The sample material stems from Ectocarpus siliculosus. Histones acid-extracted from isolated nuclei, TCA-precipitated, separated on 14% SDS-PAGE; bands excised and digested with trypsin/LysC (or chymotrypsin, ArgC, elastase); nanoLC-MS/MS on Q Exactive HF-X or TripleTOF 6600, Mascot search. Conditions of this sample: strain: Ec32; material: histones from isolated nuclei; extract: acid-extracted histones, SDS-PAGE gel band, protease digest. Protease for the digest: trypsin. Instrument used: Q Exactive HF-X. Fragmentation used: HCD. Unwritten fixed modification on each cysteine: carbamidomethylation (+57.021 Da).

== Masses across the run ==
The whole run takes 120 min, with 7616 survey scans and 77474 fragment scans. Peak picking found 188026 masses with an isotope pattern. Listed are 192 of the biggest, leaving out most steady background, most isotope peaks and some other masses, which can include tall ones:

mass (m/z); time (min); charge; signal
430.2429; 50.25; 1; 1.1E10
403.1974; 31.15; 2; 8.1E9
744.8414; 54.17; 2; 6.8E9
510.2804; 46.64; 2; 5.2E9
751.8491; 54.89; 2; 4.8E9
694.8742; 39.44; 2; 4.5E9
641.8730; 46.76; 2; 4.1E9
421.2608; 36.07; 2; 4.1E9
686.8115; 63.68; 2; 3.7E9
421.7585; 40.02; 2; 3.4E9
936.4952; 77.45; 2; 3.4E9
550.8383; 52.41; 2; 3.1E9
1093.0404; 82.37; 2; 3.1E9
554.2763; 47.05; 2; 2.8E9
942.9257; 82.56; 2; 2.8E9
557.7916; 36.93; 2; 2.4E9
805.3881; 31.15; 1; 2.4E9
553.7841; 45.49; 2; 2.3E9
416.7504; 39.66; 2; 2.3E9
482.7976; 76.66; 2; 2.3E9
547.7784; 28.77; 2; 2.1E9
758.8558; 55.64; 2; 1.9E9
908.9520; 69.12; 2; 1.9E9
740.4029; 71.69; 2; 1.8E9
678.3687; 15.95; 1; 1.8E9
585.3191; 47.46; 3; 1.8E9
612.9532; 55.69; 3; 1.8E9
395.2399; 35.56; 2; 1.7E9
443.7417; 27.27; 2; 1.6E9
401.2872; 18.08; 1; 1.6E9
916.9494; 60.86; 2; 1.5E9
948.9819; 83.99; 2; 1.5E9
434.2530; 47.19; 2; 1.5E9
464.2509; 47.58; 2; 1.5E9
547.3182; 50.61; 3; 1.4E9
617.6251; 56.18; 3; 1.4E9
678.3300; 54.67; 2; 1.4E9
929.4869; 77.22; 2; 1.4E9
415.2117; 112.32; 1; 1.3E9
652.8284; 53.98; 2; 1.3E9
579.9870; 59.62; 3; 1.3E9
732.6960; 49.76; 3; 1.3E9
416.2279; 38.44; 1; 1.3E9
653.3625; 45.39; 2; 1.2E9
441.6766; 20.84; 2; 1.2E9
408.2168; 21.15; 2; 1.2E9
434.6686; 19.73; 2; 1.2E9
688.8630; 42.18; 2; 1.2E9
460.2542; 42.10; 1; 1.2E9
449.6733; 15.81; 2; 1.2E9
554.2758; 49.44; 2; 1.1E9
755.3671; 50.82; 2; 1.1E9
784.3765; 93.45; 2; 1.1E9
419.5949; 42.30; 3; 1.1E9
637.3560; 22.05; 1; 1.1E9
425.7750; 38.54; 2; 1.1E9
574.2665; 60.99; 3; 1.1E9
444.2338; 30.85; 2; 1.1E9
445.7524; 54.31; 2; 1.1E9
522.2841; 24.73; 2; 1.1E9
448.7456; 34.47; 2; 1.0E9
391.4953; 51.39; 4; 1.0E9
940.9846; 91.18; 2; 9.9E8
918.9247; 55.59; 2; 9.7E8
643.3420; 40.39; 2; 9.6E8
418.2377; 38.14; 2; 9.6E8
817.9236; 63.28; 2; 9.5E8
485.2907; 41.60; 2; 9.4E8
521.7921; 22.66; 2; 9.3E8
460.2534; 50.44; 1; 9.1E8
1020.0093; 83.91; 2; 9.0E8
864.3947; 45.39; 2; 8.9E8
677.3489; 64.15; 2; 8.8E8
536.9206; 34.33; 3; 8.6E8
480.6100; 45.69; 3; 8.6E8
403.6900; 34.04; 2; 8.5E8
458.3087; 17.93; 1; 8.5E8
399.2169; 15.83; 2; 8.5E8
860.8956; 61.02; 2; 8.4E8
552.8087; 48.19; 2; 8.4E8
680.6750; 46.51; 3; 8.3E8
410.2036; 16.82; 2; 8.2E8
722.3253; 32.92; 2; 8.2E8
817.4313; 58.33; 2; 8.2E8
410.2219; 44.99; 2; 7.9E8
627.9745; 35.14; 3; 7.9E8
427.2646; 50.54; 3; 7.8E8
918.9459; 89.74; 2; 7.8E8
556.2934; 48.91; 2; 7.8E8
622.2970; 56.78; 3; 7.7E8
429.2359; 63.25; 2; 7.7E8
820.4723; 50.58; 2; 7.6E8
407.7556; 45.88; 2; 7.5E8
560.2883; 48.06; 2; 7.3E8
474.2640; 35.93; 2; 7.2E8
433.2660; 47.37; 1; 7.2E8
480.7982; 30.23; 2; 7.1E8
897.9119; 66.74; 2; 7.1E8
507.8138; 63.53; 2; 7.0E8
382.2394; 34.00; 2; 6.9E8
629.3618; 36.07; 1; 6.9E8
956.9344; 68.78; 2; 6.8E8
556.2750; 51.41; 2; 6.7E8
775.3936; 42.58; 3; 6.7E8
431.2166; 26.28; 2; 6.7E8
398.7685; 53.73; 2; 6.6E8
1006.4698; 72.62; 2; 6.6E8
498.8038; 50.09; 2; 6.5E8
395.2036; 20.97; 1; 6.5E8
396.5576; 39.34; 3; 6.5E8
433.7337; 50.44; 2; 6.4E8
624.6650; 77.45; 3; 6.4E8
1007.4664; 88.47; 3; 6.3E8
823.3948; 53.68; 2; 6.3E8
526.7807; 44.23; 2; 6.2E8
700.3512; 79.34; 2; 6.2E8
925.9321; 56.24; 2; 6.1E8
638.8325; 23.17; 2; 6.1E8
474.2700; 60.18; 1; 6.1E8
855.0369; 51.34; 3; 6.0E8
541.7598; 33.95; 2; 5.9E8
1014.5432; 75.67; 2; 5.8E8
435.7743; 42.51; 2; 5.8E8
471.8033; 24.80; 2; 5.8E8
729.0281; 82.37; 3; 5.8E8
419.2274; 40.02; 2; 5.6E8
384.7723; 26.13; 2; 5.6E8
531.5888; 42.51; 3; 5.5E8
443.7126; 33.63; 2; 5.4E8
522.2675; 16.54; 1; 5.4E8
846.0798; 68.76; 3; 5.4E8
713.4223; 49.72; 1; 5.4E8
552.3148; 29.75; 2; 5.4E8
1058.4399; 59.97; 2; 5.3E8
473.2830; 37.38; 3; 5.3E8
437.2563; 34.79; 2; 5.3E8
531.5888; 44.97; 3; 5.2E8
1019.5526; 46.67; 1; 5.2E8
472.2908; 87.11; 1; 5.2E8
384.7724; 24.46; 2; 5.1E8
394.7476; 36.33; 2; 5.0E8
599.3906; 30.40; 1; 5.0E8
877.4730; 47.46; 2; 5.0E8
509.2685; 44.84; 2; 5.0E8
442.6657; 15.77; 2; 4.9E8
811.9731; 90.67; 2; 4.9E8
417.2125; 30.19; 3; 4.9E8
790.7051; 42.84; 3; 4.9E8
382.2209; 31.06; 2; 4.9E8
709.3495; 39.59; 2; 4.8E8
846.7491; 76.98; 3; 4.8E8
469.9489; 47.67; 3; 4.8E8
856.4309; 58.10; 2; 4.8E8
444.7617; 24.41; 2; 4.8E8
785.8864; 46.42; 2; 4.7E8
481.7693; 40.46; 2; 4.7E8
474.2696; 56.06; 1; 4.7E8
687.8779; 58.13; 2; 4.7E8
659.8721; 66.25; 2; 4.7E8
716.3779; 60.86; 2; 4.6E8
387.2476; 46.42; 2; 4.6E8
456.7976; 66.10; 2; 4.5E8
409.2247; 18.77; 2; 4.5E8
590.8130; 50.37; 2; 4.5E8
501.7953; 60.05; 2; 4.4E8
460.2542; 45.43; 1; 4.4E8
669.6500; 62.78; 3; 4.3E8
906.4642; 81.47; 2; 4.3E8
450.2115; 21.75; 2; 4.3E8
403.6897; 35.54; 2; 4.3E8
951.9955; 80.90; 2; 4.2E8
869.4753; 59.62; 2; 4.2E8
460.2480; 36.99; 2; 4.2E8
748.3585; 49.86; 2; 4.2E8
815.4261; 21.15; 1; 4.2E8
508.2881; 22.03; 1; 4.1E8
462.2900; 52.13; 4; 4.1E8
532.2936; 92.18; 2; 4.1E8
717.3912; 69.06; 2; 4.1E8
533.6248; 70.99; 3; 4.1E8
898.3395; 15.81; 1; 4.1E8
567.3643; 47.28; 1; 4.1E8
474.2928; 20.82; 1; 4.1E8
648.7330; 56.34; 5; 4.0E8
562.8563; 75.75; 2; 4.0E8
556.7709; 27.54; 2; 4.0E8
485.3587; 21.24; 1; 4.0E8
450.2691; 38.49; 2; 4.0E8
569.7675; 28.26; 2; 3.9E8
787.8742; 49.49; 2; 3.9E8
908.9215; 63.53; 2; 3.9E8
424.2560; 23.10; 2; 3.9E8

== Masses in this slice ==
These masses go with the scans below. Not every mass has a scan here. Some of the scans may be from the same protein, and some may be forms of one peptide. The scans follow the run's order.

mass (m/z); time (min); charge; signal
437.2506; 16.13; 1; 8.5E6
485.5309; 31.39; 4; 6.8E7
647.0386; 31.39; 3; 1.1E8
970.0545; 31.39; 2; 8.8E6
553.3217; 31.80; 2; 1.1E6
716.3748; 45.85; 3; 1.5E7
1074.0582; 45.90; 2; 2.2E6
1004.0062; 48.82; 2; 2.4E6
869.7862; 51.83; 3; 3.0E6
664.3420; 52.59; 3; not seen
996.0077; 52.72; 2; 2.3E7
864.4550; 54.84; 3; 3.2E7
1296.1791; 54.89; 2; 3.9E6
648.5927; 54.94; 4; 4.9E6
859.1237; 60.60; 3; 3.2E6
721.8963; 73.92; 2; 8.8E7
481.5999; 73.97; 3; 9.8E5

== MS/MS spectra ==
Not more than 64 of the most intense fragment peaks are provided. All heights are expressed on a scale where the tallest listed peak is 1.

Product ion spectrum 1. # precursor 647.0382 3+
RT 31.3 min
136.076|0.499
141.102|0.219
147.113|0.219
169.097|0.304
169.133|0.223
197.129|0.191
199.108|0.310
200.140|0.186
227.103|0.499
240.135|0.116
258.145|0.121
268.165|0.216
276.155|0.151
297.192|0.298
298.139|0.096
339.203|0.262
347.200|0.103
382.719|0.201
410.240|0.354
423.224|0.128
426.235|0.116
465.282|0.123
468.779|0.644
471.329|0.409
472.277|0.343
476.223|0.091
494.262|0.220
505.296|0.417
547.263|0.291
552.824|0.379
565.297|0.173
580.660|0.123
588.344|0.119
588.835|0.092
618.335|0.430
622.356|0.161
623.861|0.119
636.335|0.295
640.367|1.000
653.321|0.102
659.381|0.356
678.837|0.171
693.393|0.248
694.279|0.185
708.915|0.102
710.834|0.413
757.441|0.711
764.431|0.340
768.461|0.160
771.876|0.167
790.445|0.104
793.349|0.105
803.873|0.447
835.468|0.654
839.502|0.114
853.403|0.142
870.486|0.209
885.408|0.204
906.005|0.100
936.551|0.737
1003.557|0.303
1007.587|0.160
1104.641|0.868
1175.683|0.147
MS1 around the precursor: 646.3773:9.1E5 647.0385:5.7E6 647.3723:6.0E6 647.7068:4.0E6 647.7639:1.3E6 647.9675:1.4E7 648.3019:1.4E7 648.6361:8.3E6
Explained peaks: 147.113 (y1+), 276.155 (y2+), 472.277 (y4+), 640.367 (y6+), 768.461 (y7+), 839.502 (y8+), 936.551 (y9+), 468.779 (y9++), 1007.587 (y10+), 1104.641 (y11+), 552.824 (y11++), 1175.683 (y12+), 588.344 (y12++), 623.861 (y13++), 659.381 (y14++), 708.915 (y15++), 757.441 (y16++), 870.486 (y18++), 580.660 (y18+++), 906.005 (y19++), 200.140 (b2+), 297.192 (b3+), 426.235 (b4+), 622.356 (b6+), 693.393 (b7+), 347.200 (b7++), 764.431 (b8+), 382.719 (b8++), 835.468 (b9+), 1003.557 (b11+), 258.145 (y2-H2O+), 141.102 (int AP-CO), 169.097 (int AP), 169.133 (int PV-CO), 197.129 (int PV), 199.108 (int PE-CO), 227.103 (int PE), 240.135 (int AAP), 268.165 (int PVA), 298.139 (int APE), 339.203 (int PVAA), 410.240 (int PVAAA), 423.224 (int PEPV), 465.282 (int PAPAK), 494.262 (int PEPVA), 565.297 (int PEPVAA)
First choice: KAPEPVAAAPAPAKPAPVEK (secure, 99%)
From: Uncharacterized protein (Esi_0311_0009, D7FWQ9)

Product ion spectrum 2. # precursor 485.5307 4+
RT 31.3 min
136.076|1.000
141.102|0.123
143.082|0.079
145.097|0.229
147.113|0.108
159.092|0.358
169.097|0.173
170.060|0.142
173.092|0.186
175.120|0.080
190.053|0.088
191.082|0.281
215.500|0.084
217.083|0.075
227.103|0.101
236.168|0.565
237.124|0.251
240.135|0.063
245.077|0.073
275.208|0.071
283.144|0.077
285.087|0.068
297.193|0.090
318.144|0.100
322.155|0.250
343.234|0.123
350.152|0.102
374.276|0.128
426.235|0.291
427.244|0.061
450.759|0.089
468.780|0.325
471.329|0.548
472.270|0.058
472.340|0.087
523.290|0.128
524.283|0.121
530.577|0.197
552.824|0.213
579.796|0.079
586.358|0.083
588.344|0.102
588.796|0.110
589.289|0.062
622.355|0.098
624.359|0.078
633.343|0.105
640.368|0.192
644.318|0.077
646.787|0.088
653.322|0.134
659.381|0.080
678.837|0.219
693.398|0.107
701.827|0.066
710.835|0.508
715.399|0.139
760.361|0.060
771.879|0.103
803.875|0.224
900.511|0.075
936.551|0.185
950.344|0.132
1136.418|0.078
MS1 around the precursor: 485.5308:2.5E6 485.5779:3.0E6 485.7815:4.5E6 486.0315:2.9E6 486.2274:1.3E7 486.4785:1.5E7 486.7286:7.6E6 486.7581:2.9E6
The same neutral mass as scan 1, in a different charge state and at about the same time. The peaks in common include scan 1's b7+, y1+, y6+, y9+, y9++, y11++, y12++ and y14++.
Explained peaks: 147.113 (y1+), 640.368 (y6+), 936.551 (y9+), 468.780 (y9++), 552.824 (y11++), 588.344 (y12++), 659.381 (y14++), 297.193 (b3+), 426.235 (b4+), 523.290 (b5+), 622.355 (b6+), 693.398 (b7+)
First choice: KAPEPVAAAPAPAKPAPVEK (secure, 99%)
From: Uncharacterized protein (Esi_0311_0009, D7FWQ9)

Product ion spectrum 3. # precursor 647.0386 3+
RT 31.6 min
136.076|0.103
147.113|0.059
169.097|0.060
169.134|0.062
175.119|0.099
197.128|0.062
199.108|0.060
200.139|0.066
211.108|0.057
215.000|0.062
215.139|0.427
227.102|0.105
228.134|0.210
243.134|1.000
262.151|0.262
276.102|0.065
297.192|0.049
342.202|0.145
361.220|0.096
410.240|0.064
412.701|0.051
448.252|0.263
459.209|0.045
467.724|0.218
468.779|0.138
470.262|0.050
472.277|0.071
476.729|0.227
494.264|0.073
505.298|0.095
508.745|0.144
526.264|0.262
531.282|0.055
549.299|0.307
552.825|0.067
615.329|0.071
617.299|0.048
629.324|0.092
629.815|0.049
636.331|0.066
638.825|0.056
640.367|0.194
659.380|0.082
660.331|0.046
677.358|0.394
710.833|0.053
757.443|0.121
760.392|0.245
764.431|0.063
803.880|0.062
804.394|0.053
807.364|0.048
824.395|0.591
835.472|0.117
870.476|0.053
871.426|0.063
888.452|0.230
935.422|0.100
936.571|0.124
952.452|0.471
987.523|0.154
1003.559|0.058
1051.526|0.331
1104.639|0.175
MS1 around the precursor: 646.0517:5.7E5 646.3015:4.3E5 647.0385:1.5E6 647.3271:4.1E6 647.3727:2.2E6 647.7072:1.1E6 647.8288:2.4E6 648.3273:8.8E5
Same neutral mass as scan 2, in a different charge state and at about the same time. Recurring here: that scan's b3+, y1+, y6+, y9++, y11++ and y14++.
Explained peaks: 147.113 (y1+), 472.277 (y4+), 640.367 (y6+), 468.779 (y9++), 1104.639 (y11+), 552.825 (y11++), 659.380 (y14++), 757.443 (y16++), 200.139 (b2+), 297.192 (b3+), 262.151 (b5++), 764.431 (b8+), 835.472 (b9+), 1003.559 (b11+)
First choice: KAPEPVAAAPAPAKPAPVEK (secure, 99%)
From: Uncharacterized protein (Esi_0311_0009, D7FWQ9)
Probable co-eluting peptide: LEVQM[+15.9949]QTSVSR (2+, m/z 647.33): 175.119 (y1+), 243.134 (b2+), 342.202 (b3+), 361.220 (y3+), 448.252 (y4+), 470.262 (b4+), 549.299 (y5+), 617.299 (b5+), 677.358 (y6+), 824.395 (y7+), 952.452 (y8+), 1051.526 (y9+)

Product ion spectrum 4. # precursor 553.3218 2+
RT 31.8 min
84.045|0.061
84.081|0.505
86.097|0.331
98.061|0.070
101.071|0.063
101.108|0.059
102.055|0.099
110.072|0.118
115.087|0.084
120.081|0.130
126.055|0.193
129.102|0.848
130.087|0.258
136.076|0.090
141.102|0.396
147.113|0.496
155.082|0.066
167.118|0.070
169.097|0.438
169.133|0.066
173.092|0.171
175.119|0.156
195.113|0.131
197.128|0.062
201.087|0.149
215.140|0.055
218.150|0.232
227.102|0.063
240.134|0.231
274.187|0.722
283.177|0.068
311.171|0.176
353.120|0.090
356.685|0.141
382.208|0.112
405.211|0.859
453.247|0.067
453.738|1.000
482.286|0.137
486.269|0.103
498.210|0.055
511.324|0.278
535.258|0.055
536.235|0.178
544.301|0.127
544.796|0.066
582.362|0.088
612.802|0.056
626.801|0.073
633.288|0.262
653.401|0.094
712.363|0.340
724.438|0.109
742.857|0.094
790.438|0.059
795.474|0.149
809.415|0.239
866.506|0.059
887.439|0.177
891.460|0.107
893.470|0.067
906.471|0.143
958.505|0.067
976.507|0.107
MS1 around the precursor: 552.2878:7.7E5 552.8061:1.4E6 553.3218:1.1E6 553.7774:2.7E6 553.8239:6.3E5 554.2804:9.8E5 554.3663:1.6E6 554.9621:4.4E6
Explained peaks: 147.113 (y1+), 218.150 (y2+), 511.324 (y5+), 582.362 (y6+), 653.401 (y7+), 724.438 (y8+), 795.474 (y9+), 866.506 (y10+), 482.286 (y11++), 240.134 (b3+), 311.171 (b4+), 382.208 (b5+), 453.247 (b6+), 129.102 (y1-H2O+), 130.087 (y1-NH3+), 115.087 (a2+), 283.177 (a4+), 84.081 (imm K-NH3), 101.108 (imm K)
First choice: AAPAAAAAPPVAK (secure, 99%)
From: Uncharacterized protein (Esi_0311_0009, D7FWQ9)

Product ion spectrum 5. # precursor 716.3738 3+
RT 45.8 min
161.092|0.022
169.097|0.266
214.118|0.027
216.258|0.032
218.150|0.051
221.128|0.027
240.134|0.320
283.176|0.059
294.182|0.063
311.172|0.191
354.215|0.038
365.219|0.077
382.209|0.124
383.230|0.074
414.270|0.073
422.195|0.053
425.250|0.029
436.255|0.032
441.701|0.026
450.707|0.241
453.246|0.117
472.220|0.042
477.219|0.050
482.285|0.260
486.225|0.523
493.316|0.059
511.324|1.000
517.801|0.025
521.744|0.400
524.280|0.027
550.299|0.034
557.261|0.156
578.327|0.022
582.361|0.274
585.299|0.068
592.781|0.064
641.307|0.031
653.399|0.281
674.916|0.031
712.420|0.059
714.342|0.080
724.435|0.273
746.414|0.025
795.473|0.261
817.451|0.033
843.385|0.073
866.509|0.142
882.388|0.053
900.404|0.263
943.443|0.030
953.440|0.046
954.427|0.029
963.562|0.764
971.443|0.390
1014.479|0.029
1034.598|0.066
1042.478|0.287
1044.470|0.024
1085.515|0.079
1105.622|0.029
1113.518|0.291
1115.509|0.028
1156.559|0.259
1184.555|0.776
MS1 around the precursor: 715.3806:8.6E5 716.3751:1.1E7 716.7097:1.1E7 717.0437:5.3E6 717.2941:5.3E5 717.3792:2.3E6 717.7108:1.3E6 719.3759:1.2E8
Relative to scan 4, the neutral mass is about 1041.47 Da heavier. Recurring here: that scan's y2+, y5+, y6+, y7+, y8+, y9+, y10+ and y11++.
Explained peaks: 218.150 (y2+), 414.270 (y4+), 511.324 (y5+), 582.361 (y6+), 653.399 (y7+), 724.435 (y8+), 795.473 (y9+), 866.509 (y10+), 963.562 (y11+), 482.285 (y11++), 1034.598 (y12+), 517.801 (y12++), 585.299 (b5+), 714.342 (b6+), 843.385 (b7+), 422.195 (b7++), 900.404 (b8+), 450.707 (b8++), 971.443 (b9+), 486.225 (b9++), 1042.478 (b10+), 521.744 (b10++), 1113.518 (b11+), 557.261 (b11++), 1184.555 (b12+), 592.781 (b12++), 641.307 (b13++), 425.250 (y10-NH3++), 882.388 (b8-H2O+), 441.701 (b8-H2O++), 953.440 (b9-H2O+), 477.219 (b9-H2O++), 943.443 (a9+), 1014.479 (a10+), 1085.515 (a11+), 1156.559 (a12+), 169.097 (int AP), 214.118 (int AAA), 240.134 (int AAP), 294.182 (int PPV), 311.172 (int AAAP), 365.219 (int APPV), 382.209 (int PAAAA), 453.246 (int PAAAAA)
First choice: RGEEIEEGAAAAPAAAAAPPVAK (secure, 99%)
From: Uncharacterized protein (Esi_0311_0009, D7FWQ9)

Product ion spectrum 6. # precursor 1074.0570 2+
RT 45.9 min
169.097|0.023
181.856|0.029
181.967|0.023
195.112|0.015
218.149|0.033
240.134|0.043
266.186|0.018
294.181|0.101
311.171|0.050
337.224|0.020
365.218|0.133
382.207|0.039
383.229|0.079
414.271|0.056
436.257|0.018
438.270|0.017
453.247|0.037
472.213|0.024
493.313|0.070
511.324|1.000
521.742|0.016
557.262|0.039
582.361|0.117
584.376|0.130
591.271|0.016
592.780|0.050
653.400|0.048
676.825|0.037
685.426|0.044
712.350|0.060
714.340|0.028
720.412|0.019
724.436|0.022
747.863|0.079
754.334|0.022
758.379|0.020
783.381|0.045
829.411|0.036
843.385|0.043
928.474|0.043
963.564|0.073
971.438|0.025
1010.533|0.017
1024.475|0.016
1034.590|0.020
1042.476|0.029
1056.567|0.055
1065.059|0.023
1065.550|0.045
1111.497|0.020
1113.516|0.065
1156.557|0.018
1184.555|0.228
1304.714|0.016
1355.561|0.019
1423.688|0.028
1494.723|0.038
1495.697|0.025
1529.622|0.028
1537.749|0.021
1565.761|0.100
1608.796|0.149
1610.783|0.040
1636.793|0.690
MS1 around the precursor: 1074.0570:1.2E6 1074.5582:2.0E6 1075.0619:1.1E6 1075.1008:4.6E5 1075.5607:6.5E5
The same neutral mass as scan 5, at another charge and at about the same time. Shared peaks include that scan's y2+, y4+, y5+, y6+, y7+, y8+, y11+ and y12+.
Explained peaks: 218.149 (y2+), 414.271 (y4+), 511.324 (y5+), 582.361 (y6+), 653.400 (y7+), 724.436 (y8+), 963.564 (y11+), 1034.590 (y12+), 472.213 (b4+), 714.340 (b6+), 843.385 (b7+), 971.438 (b9+), 1042.476 (b10+), 1113.516 (b11+), 557.262 (b11++), 1184.555 (b12+), 592.780 (b12++), 676.825 (b14++), 1423.688 (b15+), 712.350 (b15++), 1494.723 (b16+), 747.863 (b16++), 1565.761 (b17+), 783.381 (b17++), 1636.793 (b18+), 1024.475 (b10-H2O+), 1156.557 (a12+), 1608.796 (a18+), 1065.059 (precursor-H2O++), 1065.550 (precursor-NH3++), 169.097 (int AP), 195.112 (int PP), 240.134 (int AAP), 294.181 (int PPV), 311.171 (int AAAP), 365.218 (int APPV), 382.207 (int PAAAA), 453.247 (int PAAAAA)
First choice: RGEEIEEGAAAAPAAAAAPPVAK (secure, 99%)
From: Uncharacterized protein (Esi_0311_0009, D7FWQ9)

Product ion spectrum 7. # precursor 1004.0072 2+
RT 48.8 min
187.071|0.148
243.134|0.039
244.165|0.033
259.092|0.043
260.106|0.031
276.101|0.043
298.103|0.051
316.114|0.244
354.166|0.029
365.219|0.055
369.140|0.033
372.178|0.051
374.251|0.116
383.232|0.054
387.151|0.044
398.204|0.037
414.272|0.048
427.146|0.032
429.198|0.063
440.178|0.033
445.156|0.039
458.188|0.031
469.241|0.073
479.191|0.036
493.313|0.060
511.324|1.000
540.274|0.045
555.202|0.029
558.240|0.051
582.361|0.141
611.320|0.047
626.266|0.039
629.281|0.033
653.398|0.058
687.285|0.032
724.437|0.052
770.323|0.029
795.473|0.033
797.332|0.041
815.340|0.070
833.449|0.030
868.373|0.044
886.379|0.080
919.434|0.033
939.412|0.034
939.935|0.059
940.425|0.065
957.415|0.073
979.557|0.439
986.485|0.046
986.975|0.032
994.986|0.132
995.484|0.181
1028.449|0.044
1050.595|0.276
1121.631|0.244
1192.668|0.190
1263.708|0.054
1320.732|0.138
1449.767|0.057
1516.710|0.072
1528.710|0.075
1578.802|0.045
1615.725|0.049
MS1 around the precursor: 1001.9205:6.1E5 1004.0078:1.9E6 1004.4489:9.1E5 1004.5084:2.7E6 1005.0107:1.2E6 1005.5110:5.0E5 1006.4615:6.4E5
Compared with scan 6, the neutral mass is about 140.10 Da lighter. Recurring here: scan 6's y4+, y5+, y6+, y7+ and y8+.
Explained peaks: 414.272 (y4+), 511.324 (y5+), 582.361 (y6+), 653.398 (y7+), 724.437 (y8+), 795.473 (y9+), 979.557 (y11+), 1050.595 (y12+), 1121.631 (y13+), 1192.668 (y14+), 1263.708 (y15+), 1320.732 (y16+), 1449.767 (y17+), 1578.802 (y18+), 187.071 (b2+), 316.114 (b3+), 429.198 (b4+), 558.240 (b5+), 687.285 (b6+), 815.340 (b8+), 886.379 (b9+), 957.415 (b10+), 1028.449 (b11+), 298.103 (b3-H2O+), 797.332 (b8-H2O+), 868.373 (b9-H2O+), 939.412 (b10-H2O+), 995.484 (precursor-NH3++), 243.134 (int EI), 259.092 (int EE), 354.166 (int EEI-H2O), 365.219 (int APPV), 372.178 (int EEI), 387.151 (int EEGA), 398.204 (int P[+15.9949]AAAA), 469.241 (int P[+15.9949]AAAAA)
First choice: GEEIEEGAAAAP[+15.9949]AAAAAPPVAK (favoured, 75%)
From: Uncharacterized protein (Esi_0311_0009, D7FWQ9), if the peptide is right

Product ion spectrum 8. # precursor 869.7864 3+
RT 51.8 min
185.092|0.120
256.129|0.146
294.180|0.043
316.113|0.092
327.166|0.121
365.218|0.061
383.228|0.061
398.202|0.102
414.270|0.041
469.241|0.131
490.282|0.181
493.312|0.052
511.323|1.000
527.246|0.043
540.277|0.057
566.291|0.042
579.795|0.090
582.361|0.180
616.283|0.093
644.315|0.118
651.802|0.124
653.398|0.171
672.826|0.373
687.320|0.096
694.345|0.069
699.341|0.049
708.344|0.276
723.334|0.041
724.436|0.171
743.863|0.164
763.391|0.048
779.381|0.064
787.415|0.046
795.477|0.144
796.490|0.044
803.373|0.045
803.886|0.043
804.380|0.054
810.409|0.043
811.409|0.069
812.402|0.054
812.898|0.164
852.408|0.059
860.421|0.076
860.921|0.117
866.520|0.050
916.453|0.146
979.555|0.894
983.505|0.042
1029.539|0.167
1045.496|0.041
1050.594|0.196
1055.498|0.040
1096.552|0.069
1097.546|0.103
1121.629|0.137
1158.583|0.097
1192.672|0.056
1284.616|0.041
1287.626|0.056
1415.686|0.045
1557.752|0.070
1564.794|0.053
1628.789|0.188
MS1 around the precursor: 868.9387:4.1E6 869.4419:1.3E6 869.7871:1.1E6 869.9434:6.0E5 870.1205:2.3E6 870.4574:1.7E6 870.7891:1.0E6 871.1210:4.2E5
Compared with scan 5, this peptide measures about 460.24 Da heavier. Recurring here: that scan's y4+, y5+, y6+, y7+, y8+ and y9+.
Explained peaks: 414.270 (y4+), 511.323 (y5+), 582.361 (y6+), 653.398 (y7+), 724.436 (y8+), 795.477 (y9+), 979.555 (y11+), 490.282 (y11++), 1050.594 (y12+), 1121.629 (y13+), 1192.672 (y14+), 787.415 (b7+), 916.453 (b8+), 1029.539 (b9+), 1158.583 (b10+), 579.795 (b10++), 1287.626 (b11+), 644.315 (b11++), 672.826 (b12++), 1415.686 (b13+), 708.344 (b13++), 743.863 (b14++), 1557.752 (b15+), 779.381 (b15++), 1628.789 (b16+), 1097.546 (b23++), 699.341 (b13-H2O++), 1564.794 (b16-CH4SO+), 185.092 (int AP[+15.9949]), 256.129 (int AAP[+15.9949]), 294.180 (int PPV), 316.113 (int GEE), 327.166 (int AAAP[+15.9949]), 365.218 (int APPV), 398.202 (int P[+15.9949]AAAA), 469.241 (int P[+15.9949]AAAAA)
First choice: IAIM[+15.9949]RGEEIEEGAAAAP[+15.9949]AAAAAPPVAK (favoured, 75%)
From: Uncharacterized protein (Esi_0311_0009, D7FWQ9), if the peptide is right

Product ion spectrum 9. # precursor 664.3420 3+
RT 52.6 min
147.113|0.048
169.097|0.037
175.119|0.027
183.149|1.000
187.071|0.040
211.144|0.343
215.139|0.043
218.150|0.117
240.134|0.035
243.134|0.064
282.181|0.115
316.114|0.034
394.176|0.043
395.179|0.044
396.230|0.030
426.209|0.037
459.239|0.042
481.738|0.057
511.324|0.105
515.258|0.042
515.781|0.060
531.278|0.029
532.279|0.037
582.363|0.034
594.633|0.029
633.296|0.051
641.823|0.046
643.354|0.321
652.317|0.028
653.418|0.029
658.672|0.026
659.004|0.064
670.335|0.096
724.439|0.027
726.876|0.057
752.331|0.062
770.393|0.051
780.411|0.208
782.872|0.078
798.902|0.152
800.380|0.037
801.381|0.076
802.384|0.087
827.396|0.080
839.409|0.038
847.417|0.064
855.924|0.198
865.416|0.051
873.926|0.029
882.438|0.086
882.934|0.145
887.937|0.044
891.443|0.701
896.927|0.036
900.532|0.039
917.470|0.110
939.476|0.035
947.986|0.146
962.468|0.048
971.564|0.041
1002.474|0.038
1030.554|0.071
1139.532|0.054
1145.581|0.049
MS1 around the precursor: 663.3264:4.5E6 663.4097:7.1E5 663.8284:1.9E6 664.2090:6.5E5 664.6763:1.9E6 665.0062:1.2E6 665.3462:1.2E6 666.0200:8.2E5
Against scan 6, the neutral mass is about 156.10 Da lighter. Shared peaks include that scan's y2+, y5+, y6+ and y8+. Moved by the same mass: scan 6's b4+ to 316.114 (b3+ here).
Explained peaks: 147.113 (y1+), 218.150 (y2+), 511.324 (y5+), 582.363 (y6+), 724.439 (y8+), 187.071 (b2+), 316.114 (b3+), 658.672 (precursor-NH3+++)
First choice: GEEIEEGAAAAPAAAAAPPVAK (probable, 90%)
From: Uncharacterized protein (Esi_0311_0009, D7FWQ9)

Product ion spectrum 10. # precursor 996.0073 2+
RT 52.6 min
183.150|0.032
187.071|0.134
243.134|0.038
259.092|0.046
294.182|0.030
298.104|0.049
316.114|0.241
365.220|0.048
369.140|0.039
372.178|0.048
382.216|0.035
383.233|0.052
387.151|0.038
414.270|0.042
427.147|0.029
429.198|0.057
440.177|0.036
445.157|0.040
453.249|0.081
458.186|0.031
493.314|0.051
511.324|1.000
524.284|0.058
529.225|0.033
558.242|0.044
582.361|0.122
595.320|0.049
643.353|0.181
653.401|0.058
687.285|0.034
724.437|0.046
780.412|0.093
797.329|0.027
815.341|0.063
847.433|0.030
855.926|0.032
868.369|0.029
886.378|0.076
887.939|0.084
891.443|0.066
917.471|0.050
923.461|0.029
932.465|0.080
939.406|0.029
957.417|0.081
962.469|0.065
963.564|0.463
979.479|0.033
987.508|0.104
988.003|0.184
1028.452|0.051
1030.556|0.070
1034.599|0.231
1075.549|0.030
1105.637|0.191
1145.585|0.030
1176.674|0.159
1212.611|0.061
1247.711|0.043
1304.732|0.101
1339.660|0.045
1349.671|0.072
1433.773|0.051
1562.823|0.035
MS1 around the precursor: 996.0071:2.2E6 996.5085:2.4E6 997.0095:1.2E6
Same neutral mass as scan 9, at another charge and at about the same time. Recurring here: that scan's b2+, b3+, y5+, y6+ and y8+.
Explained peaks: 414.270 (y4+), 511.324 (y5+), 582.361 (y6+), 653.401 (y7+), 724.437 (y8+), 963.564 (y11+), 1034.599 (y12+), 1105.637 (y13+), 1176.674 (y14+), 1247.711 (y15+), 1304.732 (y16+), 1433.773 (y17+), 1562.823 (y18+), 187.071 (b2+), 316.114 (b3+), 429.198 (b4+), 558.242 (b5+), 687.285 (b6+), 815.341 (b8+), 886.378 (b9+), 957.417 (b10+), 1028.452 (b11+), 298.104 (b3-H2O+), 797.329 (b8-H2O+), 868.369 (b9-H2O+), 939.406 (b10-H2O+), 243.134 (int EI), 259.092 (int EE), 294.182 (int PPV), 365.220 (int APPV), 372.178 (int EEI), 387.151 (int EEGA), 453.249 (int PAAAAA)
First choice: GEEIEEGAAAAPAAAAAPPVAK (secure, 99%)
From: Uncharacterized protein (Esi_0311_0009, D7FWQ9)

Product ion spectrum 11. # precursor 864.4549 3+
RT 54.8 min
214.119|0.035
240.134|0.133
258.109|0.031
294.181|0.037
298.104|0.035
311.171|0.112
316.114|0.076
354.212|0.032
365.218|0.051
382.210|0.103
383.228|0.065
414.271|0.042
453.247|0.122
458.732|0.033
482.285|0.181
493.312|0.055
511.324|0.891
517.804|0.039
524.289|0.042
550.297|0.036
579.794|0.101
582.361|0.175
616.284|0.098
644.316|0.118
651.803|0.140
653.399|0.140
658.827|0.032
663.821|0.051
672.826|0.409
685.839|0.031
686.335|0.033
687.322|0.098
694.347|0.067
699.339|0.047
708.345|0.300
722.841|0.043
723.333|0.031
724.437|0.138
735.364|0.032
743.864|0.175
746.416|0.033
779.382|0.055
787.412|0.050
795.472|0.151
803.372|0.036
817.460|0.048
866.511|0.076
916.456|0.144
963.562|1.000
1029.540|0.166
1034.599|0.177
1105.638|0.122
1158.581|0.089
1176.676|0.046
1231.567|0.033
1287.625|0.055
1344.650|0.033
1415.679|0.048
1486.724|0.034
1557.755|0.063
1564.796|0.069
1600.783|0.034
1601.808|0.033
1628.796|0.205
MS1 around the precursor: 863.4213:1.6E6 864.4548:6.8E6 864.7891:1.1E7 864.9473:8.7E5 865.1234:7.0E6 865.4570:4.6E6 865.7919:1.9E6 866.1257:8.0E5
Against scan 5, the neutral mass is about 444.24 Da heavier. The peaks in common include scan 5's y7+, y8+, y9+, y10+, y11+, y11++, y12+ and y12++. Moved by the same mass, divided by the ion's charge: scan 5's b5+ to 1029.540 (b9+ here), b6+ to 1158.581 (b10+ here), b7+ to 1287.625 (b11+ here), b7++ to 644.316 (b11++ here), b8+ to 1344.650 (b12+ here).
Explained peaks: 414.271 (y4+), 511.324 (y5+), 582.361 (y6+), 653.399 (y7+), 724.437 (y8+), 795.472 (y9+), 866.511 (y10+), 963.562 (y11+), 482.285 (y11++), 1034.599 (y12+), 517.804 (y12++), 1105.638 (y13+), 1176.676 (y14+), 787.412 (b7+), 916.456 (b8+), 458.732 (b8++), 1029.540 (b9+), 1158.581 (b10+), 579.794 (b10++), 1287.625 (b11+), 644.316 (b11++), 1344.650 (b12+), 672.826 (b12++), 1415.679 (b13+), 708.345 (b13++), 1486.724 (b14+), 743.864 (b14++), 1557.755 (b15+), 779.382 (b15++), 1628.796 (b16+), 354.212 (y8-NH3++), 663.821 (b12-H2O++), 699.339 (b13-H2O++), 1564.796 (b16-CH4SO+), 214.119 (int AAA), 240.134 (int AAP), 258.109 (int EGA), 294.181 (int PPV), 298.104 (int GEE-H2O), 311.171 (int AAAP), 316.114 (int GEE), 365.218 (int APPV), 382.210 (int PAAAA), 453.247 (int PAAAAA)
First choice: IAIM[+15.9949]RGEEIEEGAAAAPAAAAAPPVAK (secure, 99%)
From: Uncharacterized protein (Esi_0311_0009, D7FWQ9)

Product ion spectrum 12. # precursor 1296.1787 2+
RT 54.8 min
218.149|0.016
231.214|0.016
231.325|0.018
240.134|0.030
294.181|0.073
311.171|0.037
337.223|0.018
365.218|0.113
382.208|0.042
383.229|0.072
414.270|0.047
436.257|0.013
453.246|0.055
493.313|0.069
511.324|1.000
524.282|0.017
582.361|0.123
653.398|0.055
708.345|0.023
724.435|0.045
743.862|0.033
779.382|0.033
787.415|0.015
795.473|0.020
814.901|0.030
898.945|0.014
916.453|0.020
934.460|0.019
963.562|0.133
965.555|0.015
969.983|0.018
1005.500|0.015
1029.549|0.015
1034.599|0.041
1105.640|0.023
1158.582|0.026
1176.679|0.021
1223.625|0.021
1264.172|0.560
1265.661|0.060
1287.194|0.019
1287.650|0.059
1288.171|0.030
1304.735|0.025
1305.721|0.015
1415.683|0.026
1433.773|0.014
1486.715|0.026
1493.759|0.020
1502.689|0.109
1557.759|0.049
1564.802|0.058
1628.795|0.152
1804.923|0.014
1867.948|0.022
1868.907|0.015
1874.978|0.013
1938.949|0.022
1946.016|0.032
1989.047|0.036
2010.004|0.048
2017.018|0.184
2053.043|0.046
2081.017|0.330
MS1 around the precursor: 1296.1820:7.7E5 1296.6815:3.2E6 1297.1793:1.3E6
The same neutral mass as scan 11, in a different charge state and at about the same time. Recurring here: that scan's y6+, y7+, y8+, y9+, y11+, y12+, y13+ and y14+.
Explained peaks: 218.149 (y2+), 414.270 (y4+), 511.324 (y5+), 582.361 (y6+), 653.398 (y7+), 724.435 (y8+), 795.473 (y9+), 963.562 (y11+), 1034.599 (y12+), 1105.640 (y13+), 1176.679 (y14+), 1304.735 (y16+), 1433.773 (y17+), 787.415 (b7+), 916.453 (b8+), 1158.582 (b10+), 1415.683 (b13+), 708.345 (b13++), 1486.715 (b14+), 743.862 (b14++), 1557.759 (b15+), 779.382 (b15++), 1628.795 (b16+), 814.901 (b16++), 898.945 (b18++), 934.460 (b19++), 1938.949 (b20+), 969.983 (b20++), 2010.004 (b21+), 1005.500 (b21++), 2081.017 (b22+), 1223.625 (b11-CH4SO+), 1493.759 (b15-CH4SO+), 1564.802 (b16-CH4SO+), 2053.043 (a22+), 1264.172 (precursor-CH4SO++), 240.134 (int AAP), 294.181 (int PPV), 311.171 (int AAAP), 365.218 (int APPV), 382.208 (int PAAAA), 453.246 (int PAAAAA)
First choice: IAIM[+15.9949]RGEEIEEGAAAAPAAAAAPPVAK (secure, 99%)
From: Uncharacterized protein (Esi_0311_0009, D7FWQ9)

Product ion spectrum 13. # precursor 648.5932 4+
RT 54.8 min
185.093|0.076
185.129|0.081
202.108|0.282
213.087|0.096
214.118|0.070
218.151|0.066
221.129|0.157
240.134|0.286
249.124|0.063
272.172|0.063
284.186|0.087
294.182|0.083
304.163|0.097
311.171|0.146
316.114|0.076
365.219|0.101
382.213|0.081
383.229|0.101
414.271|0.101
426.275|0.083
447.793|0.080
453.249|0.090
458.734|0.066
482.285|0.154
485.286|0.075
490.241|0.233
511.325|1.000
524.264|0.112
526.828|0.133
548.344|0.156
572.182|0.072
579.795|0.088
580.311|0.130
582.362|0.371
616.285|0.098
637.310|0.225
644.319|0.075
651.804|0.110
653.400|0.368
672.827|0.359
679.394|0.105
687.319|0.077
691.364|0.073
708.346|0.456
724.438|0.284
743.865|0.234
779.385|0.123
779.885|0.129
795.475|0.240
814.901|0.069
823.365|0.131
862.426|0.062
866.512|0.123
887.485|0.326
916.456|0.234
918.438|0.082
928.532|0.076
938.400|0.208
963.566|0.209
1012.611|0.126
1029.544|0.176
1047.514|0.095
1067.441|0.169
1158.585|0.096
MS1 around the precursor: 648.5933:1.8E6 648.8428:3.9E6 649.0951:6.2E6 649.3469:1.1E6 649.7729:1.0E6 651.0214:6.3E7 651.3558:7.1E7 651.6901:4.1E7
The same neutral mass as scan 11, in a different charge state and at about the same time. Recurring here: scan 11's y5+, y6+, y7+, y8+, y9+, y10+, y11+ and y11++.
Explained peaks: 218.151 (y2+), 414.271 (y4+), 511.325 (y5+), 582.362 (y6+), 653.400 (y7+), 724.438 (y8+), 795.475 (y9+), 866.512 (y10+), 963.566 (y11+), 482.285 (y11++), 185.129 (b2+), 916.456 (b8+), 458.734 (b8++), 1029.544 (b9+), 1158.585 (b10+), 579.795 (b10++), 644.319 (b11++), 672.827 (b12++), 708.346 (b13++), 743.865 (b14++), 779.385 (b15++), 814.901 (b16++), 214.118 (int AAA), 240.134 (int AAP), 294.182 (int PPV), 311.171 (int AAAP), 316.114 (int GEE), 365.219 (int APPV), 453.249 (int PAAAAA), 779.885 (b15++ isotope)
First choice: IAIM[+15.9949]RGEEIEEGAAAAPAAAAAPPVAK (secure, 99%)
From: Uncharacterized protein (Esi_0311_0009, D7FWQ9)
Probable co-eluting peptide: ETEDDAFWER (2+, m/z 649.27): 304.163 (y2+), 490.241 (y3+), 637.310 (y4+), 938.400 (y7+), 1067.441 (y8+)

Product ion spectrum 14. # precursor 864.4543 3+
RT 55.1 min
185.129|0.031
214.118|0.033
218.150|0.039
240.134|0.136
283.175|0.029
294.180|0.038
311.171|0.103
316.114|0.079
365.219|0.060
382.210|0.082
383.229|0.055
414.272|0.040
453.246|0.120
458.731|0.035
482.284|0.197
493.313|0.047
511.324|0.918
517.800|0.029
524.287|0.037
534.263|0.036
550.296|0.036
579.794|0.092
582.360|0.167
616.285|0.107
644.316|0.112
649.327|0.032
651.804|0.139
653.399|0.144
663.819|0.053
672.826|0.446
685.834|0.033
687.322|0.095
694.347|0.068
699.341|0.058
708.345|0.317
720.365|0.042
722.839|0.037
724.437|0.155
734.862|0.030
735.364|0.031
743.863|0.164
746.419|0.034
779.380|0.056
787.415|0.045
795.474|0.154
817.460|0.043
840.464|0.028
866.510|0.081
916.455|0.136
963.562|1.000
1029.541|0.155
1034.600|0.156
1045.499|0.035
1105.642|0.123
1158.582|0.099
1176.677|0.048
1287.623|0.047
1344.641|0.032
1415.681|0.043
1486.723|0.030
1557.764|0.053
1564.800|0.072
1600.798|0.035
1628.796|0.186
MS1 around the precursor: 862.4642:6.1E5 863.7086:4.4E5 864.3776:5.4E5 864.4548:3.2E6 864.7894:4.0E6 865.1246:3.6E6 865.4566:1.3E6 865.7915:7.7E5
The same neutral mass as scan 12, at another charge and at about the same time. Shared peaks include scan 12's y6+, y7+, y8+, y9+, y11+, y12+, y13+ and y14+.
Explained peaks: 218.150 (y2+), 414.272 (y4+), 511.324 (y5+), 582.360 (y6+), 653.399 (y7+), 724.437 (y8+), 795.474 (y9+), 866.510 (y10+), 963.562 (y11+), 482.284 (y11++), 1034.600 (y12+), 517.800 (y12++), 1105.642 (y13+), 1176.677 (y14+), 185.129 (b2+), 787.415 (b7+), 916.455 (b8+), 458.731 (b8++), 1029.541 (b9+), 1158.582 (b10+), 579.794 (b10++), 1287.623 (b11+), 644.316 (b11++), 1344.641 (b12+), 672.826 (b12++), 1415.681 (b13+), 708.345 (b13++), 1486.723 (b14+), 743.863 (b14++), 1557.764 (b15+), 779.380 (b15++), 1628.796 (b16+), 663.819 (b12-H2O++), 699.341 (b13-H2O++), 734.862 (b14-H2O++), 1564.800 (b16-CH4SO+), 1600.798 (a16+), 214.118 (int AAA), 240.134 (int AAP), 294.180 (int PPV), 311.171 (int AAAP), 316.114 (int GEE), 365.219 (int APPV), 382.210 (int PAAAA), 453.246 (int PAAAAA), 735.364 (b14-H2O++ isotope)
First choice: IAIM[+15.9949]RGEEIEEGAAAAPAAAAAPPVAK (secure, 99%)
From: Uncharacterized protein (Esi_0311_0009, D7FWQ9)

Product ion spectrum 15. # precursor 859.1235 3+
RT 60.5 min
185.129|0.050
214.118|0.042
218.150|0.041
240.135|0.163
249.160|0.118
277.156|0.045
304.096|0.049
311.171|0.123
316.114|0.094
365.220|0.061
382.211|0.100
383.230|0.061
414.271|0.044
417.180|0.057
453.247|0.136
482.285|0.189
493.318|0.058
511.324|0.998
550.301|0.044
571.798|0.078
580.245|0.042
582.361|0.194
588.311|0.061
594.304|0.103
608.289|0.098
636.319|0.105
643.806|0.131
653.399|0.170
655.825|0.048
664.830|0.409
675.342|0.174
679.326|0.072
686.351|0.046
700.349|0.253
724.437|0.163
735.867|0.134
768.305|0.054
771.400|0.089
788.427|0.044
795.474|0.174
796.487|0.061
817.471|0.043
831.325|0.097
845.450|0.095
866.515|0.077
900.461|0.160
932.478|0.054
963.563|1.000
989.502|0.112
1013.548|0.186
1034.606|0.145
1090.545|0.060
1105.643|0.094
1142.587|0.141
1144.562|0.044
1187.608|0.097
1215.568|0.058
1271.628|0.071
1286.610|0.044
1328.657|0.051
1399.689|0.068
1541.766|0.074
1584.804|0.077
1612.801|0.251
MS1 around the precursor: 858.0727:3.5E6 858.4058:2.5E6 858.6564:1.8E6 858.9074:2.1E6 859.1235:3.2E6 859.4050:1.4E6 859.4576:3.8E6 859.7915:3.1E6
Against scan 14, the neutral mass is about 15.99 Da lighter. Shared peaks include that scan's y7+, y8+, y9+, y10+, y11+, y11++, y12+ and y13+. Shifted by that mass, divided by the ion's charge: scan 14's b8+ to 900.461, b9+ to 1013.548, b10+ to 1142.587, b10++ to 571.798, b11+ to 1271.628.
Explained peaks: 218.150 (y2+), 414.271 (y4+), 511.324 (y5+), 582.361 (y6+), 653.399 (y7+), 724.437 (y8+), 795.474 (y9+), 866.515 (y10+), 963.563 (y11+), 482.285 (y11++), 1034.606 (y12+), 1105.643 (y13+), 185.129 (b2+), 900.461 (b8+), 1013.548 (b9+), 1142.587 (b10+), 571.798 (b10++), 1271.628 (b11+), 636.319 (b11++), 1328.657 (b12+), 664.830 (b12++), 1399.689 (b13+), 700.349 (b13++), 735.867 (b14++), 1541.766 (b15+), 1612.801 (b16+), 1187.608 (y25-NH3++), 655.825 (b12-H2O++), 1584.804 (a16+), 214.118 (int AAA), 240.135 (int AAP), 311.171 (int AAAP), 316.114 (int GEE), 365.220 (int APPV), 382.211 (int PAAAA), 453.247 (int PAAAAA)
First choice: IAIMRGEEIEEGAAAAPAAAAAPPVAK (secure, 99%)
From: Uncharacterized protein (Esi_0311_0009, D7FWQ9)

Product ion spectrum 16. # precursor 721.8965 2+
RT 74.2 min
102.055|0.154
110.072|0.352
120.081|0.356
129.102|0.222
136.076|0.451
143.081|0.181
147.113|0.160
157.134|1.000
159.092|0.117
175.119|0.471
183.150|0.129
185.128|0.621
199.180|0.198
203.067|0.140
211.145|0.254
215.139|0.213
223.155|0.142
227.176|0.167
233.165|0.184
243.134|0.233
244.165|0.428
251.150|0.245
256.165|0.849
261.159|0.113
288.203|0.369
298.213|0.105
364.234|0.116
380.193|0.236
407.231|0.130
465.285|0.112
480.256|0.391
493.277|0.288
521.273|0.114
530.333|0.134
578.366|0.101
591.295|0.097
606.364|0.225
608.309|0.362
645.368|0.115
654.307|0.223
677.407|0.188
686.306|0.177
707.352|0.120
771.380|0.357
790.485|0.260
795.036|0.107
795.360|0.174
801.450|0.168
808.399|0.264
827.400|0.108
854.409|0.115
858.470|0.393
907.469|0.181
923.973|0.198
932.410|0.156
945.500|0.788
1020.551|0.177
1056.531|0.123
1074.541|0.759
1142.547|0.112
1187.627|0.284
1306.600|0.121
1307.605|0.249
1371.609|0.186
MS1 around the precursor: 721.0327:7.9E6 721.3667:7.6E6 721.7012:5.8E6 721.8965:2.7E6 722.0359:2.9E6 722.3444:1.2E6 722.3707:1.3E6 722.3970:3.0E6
Explained peaks: 175.119 (y1+), 288.203 (y2+), 530.333 (y4+), 801.450 (y7+), 858.470 (y8+), 945.500 (y9+), 1074.541 (y10+), 1187.627 (y11+), 143.081 (b2+), 256.165 (b3+), 1056.531 (y10-H2O+), 298.213 (int ALL), 102.055 (imm E)
First choice: AALLESGGVDELLR (secure, 99%)
From: Uncharacterized protein (Esi_0311_0009, D7FWQ9)

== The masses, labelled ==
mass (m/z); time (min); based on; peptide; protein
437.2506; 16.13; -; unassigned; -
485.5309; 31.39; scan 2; KAPEPVAAAPAPAKPAPVEK; Uncharacterized protein (D7FWQ9)
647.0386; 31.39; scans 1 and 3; KAPEPVAAAPAPAKPAPVEK; Uncharacterized protein (D7FWQ9)
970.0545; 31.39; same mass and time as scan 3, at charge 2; KAPEPVAAAPAPAKPAPVEK; Uncharacterized protein (D7FWQ9)
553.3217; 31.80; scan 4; AAPAAAAAPPVAK; Uncharacterized protein (D7FWQ9)
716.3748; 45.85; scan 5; RGEEIEEGAAAAPAAAAAPPVAK; Uncharacterized protein (D7FWQ9)
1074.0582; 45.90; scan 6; RGEEIEEGAAAAPAAAAAPPVAK; Uncharacterized protein (D7FWQ9)
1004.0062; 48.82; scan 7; GEEIEEGAAAAP[+15.9949]AAAAAPPVAK (uncertain); Uncharacterized protein (D7FWQ9), if the peptide is right
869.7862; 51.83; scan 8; IAIM[+15.9949]RGEEIEEGAAAAP[+15.9949]AAAAAPPVAK (uncertain); Uncharacterized protein (D7FWQ9), if the peptide is right
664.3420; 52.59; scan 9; GEEIEEGAAAAPAAAAAPPVAK; Uncharacterized protein (D7FWQ9)
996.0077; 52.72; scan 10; GEEIEEGAAAAPAAAAAPPVAK; Uncharacterized protein (D7FWQ9)
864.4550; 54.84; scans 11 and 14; IAIM[+15.9949]RGEEIEEGAAAAPAAAAAPPVAK; Uncharacterized protein (D7FWQ9)
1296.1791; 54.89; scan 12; IAIM[+15.9949]RGEEIEEGAAAAPAAAAAPPVAK; Uncharacterized protein (D7FWQ9)
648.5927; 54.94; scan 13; IAIM[+15.9949]RGEEIEEGAAAAPAAAAAPPVAK; Uncharacterized protein (D7FWQ9)
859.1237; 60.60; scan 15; IAIMRGEEIEEGAAAAPAAAAAPPVAK; Uncharacterized protein (D7FWQ9)
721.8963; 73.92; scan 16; AALLESGGVDELLR; Uncharacterized protein (D7FWQ9)
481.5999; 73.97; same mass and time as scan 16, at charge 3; AALLESGGVDELLR; Uncharacterized protein (D7FWQ9)

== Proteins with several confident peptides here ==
- Scans 1, 2, 3, 4, 5, 6, 9, 10, 11, 12, 13, 14, 15 and 16: 6 peptides of Uncharacterized protein (Esi_0311_0009, D7FWQ9). These scans cover residues 60-73, 75-101 and 106-125 of its 250 residues. Scans 7 and 8 may belong here too.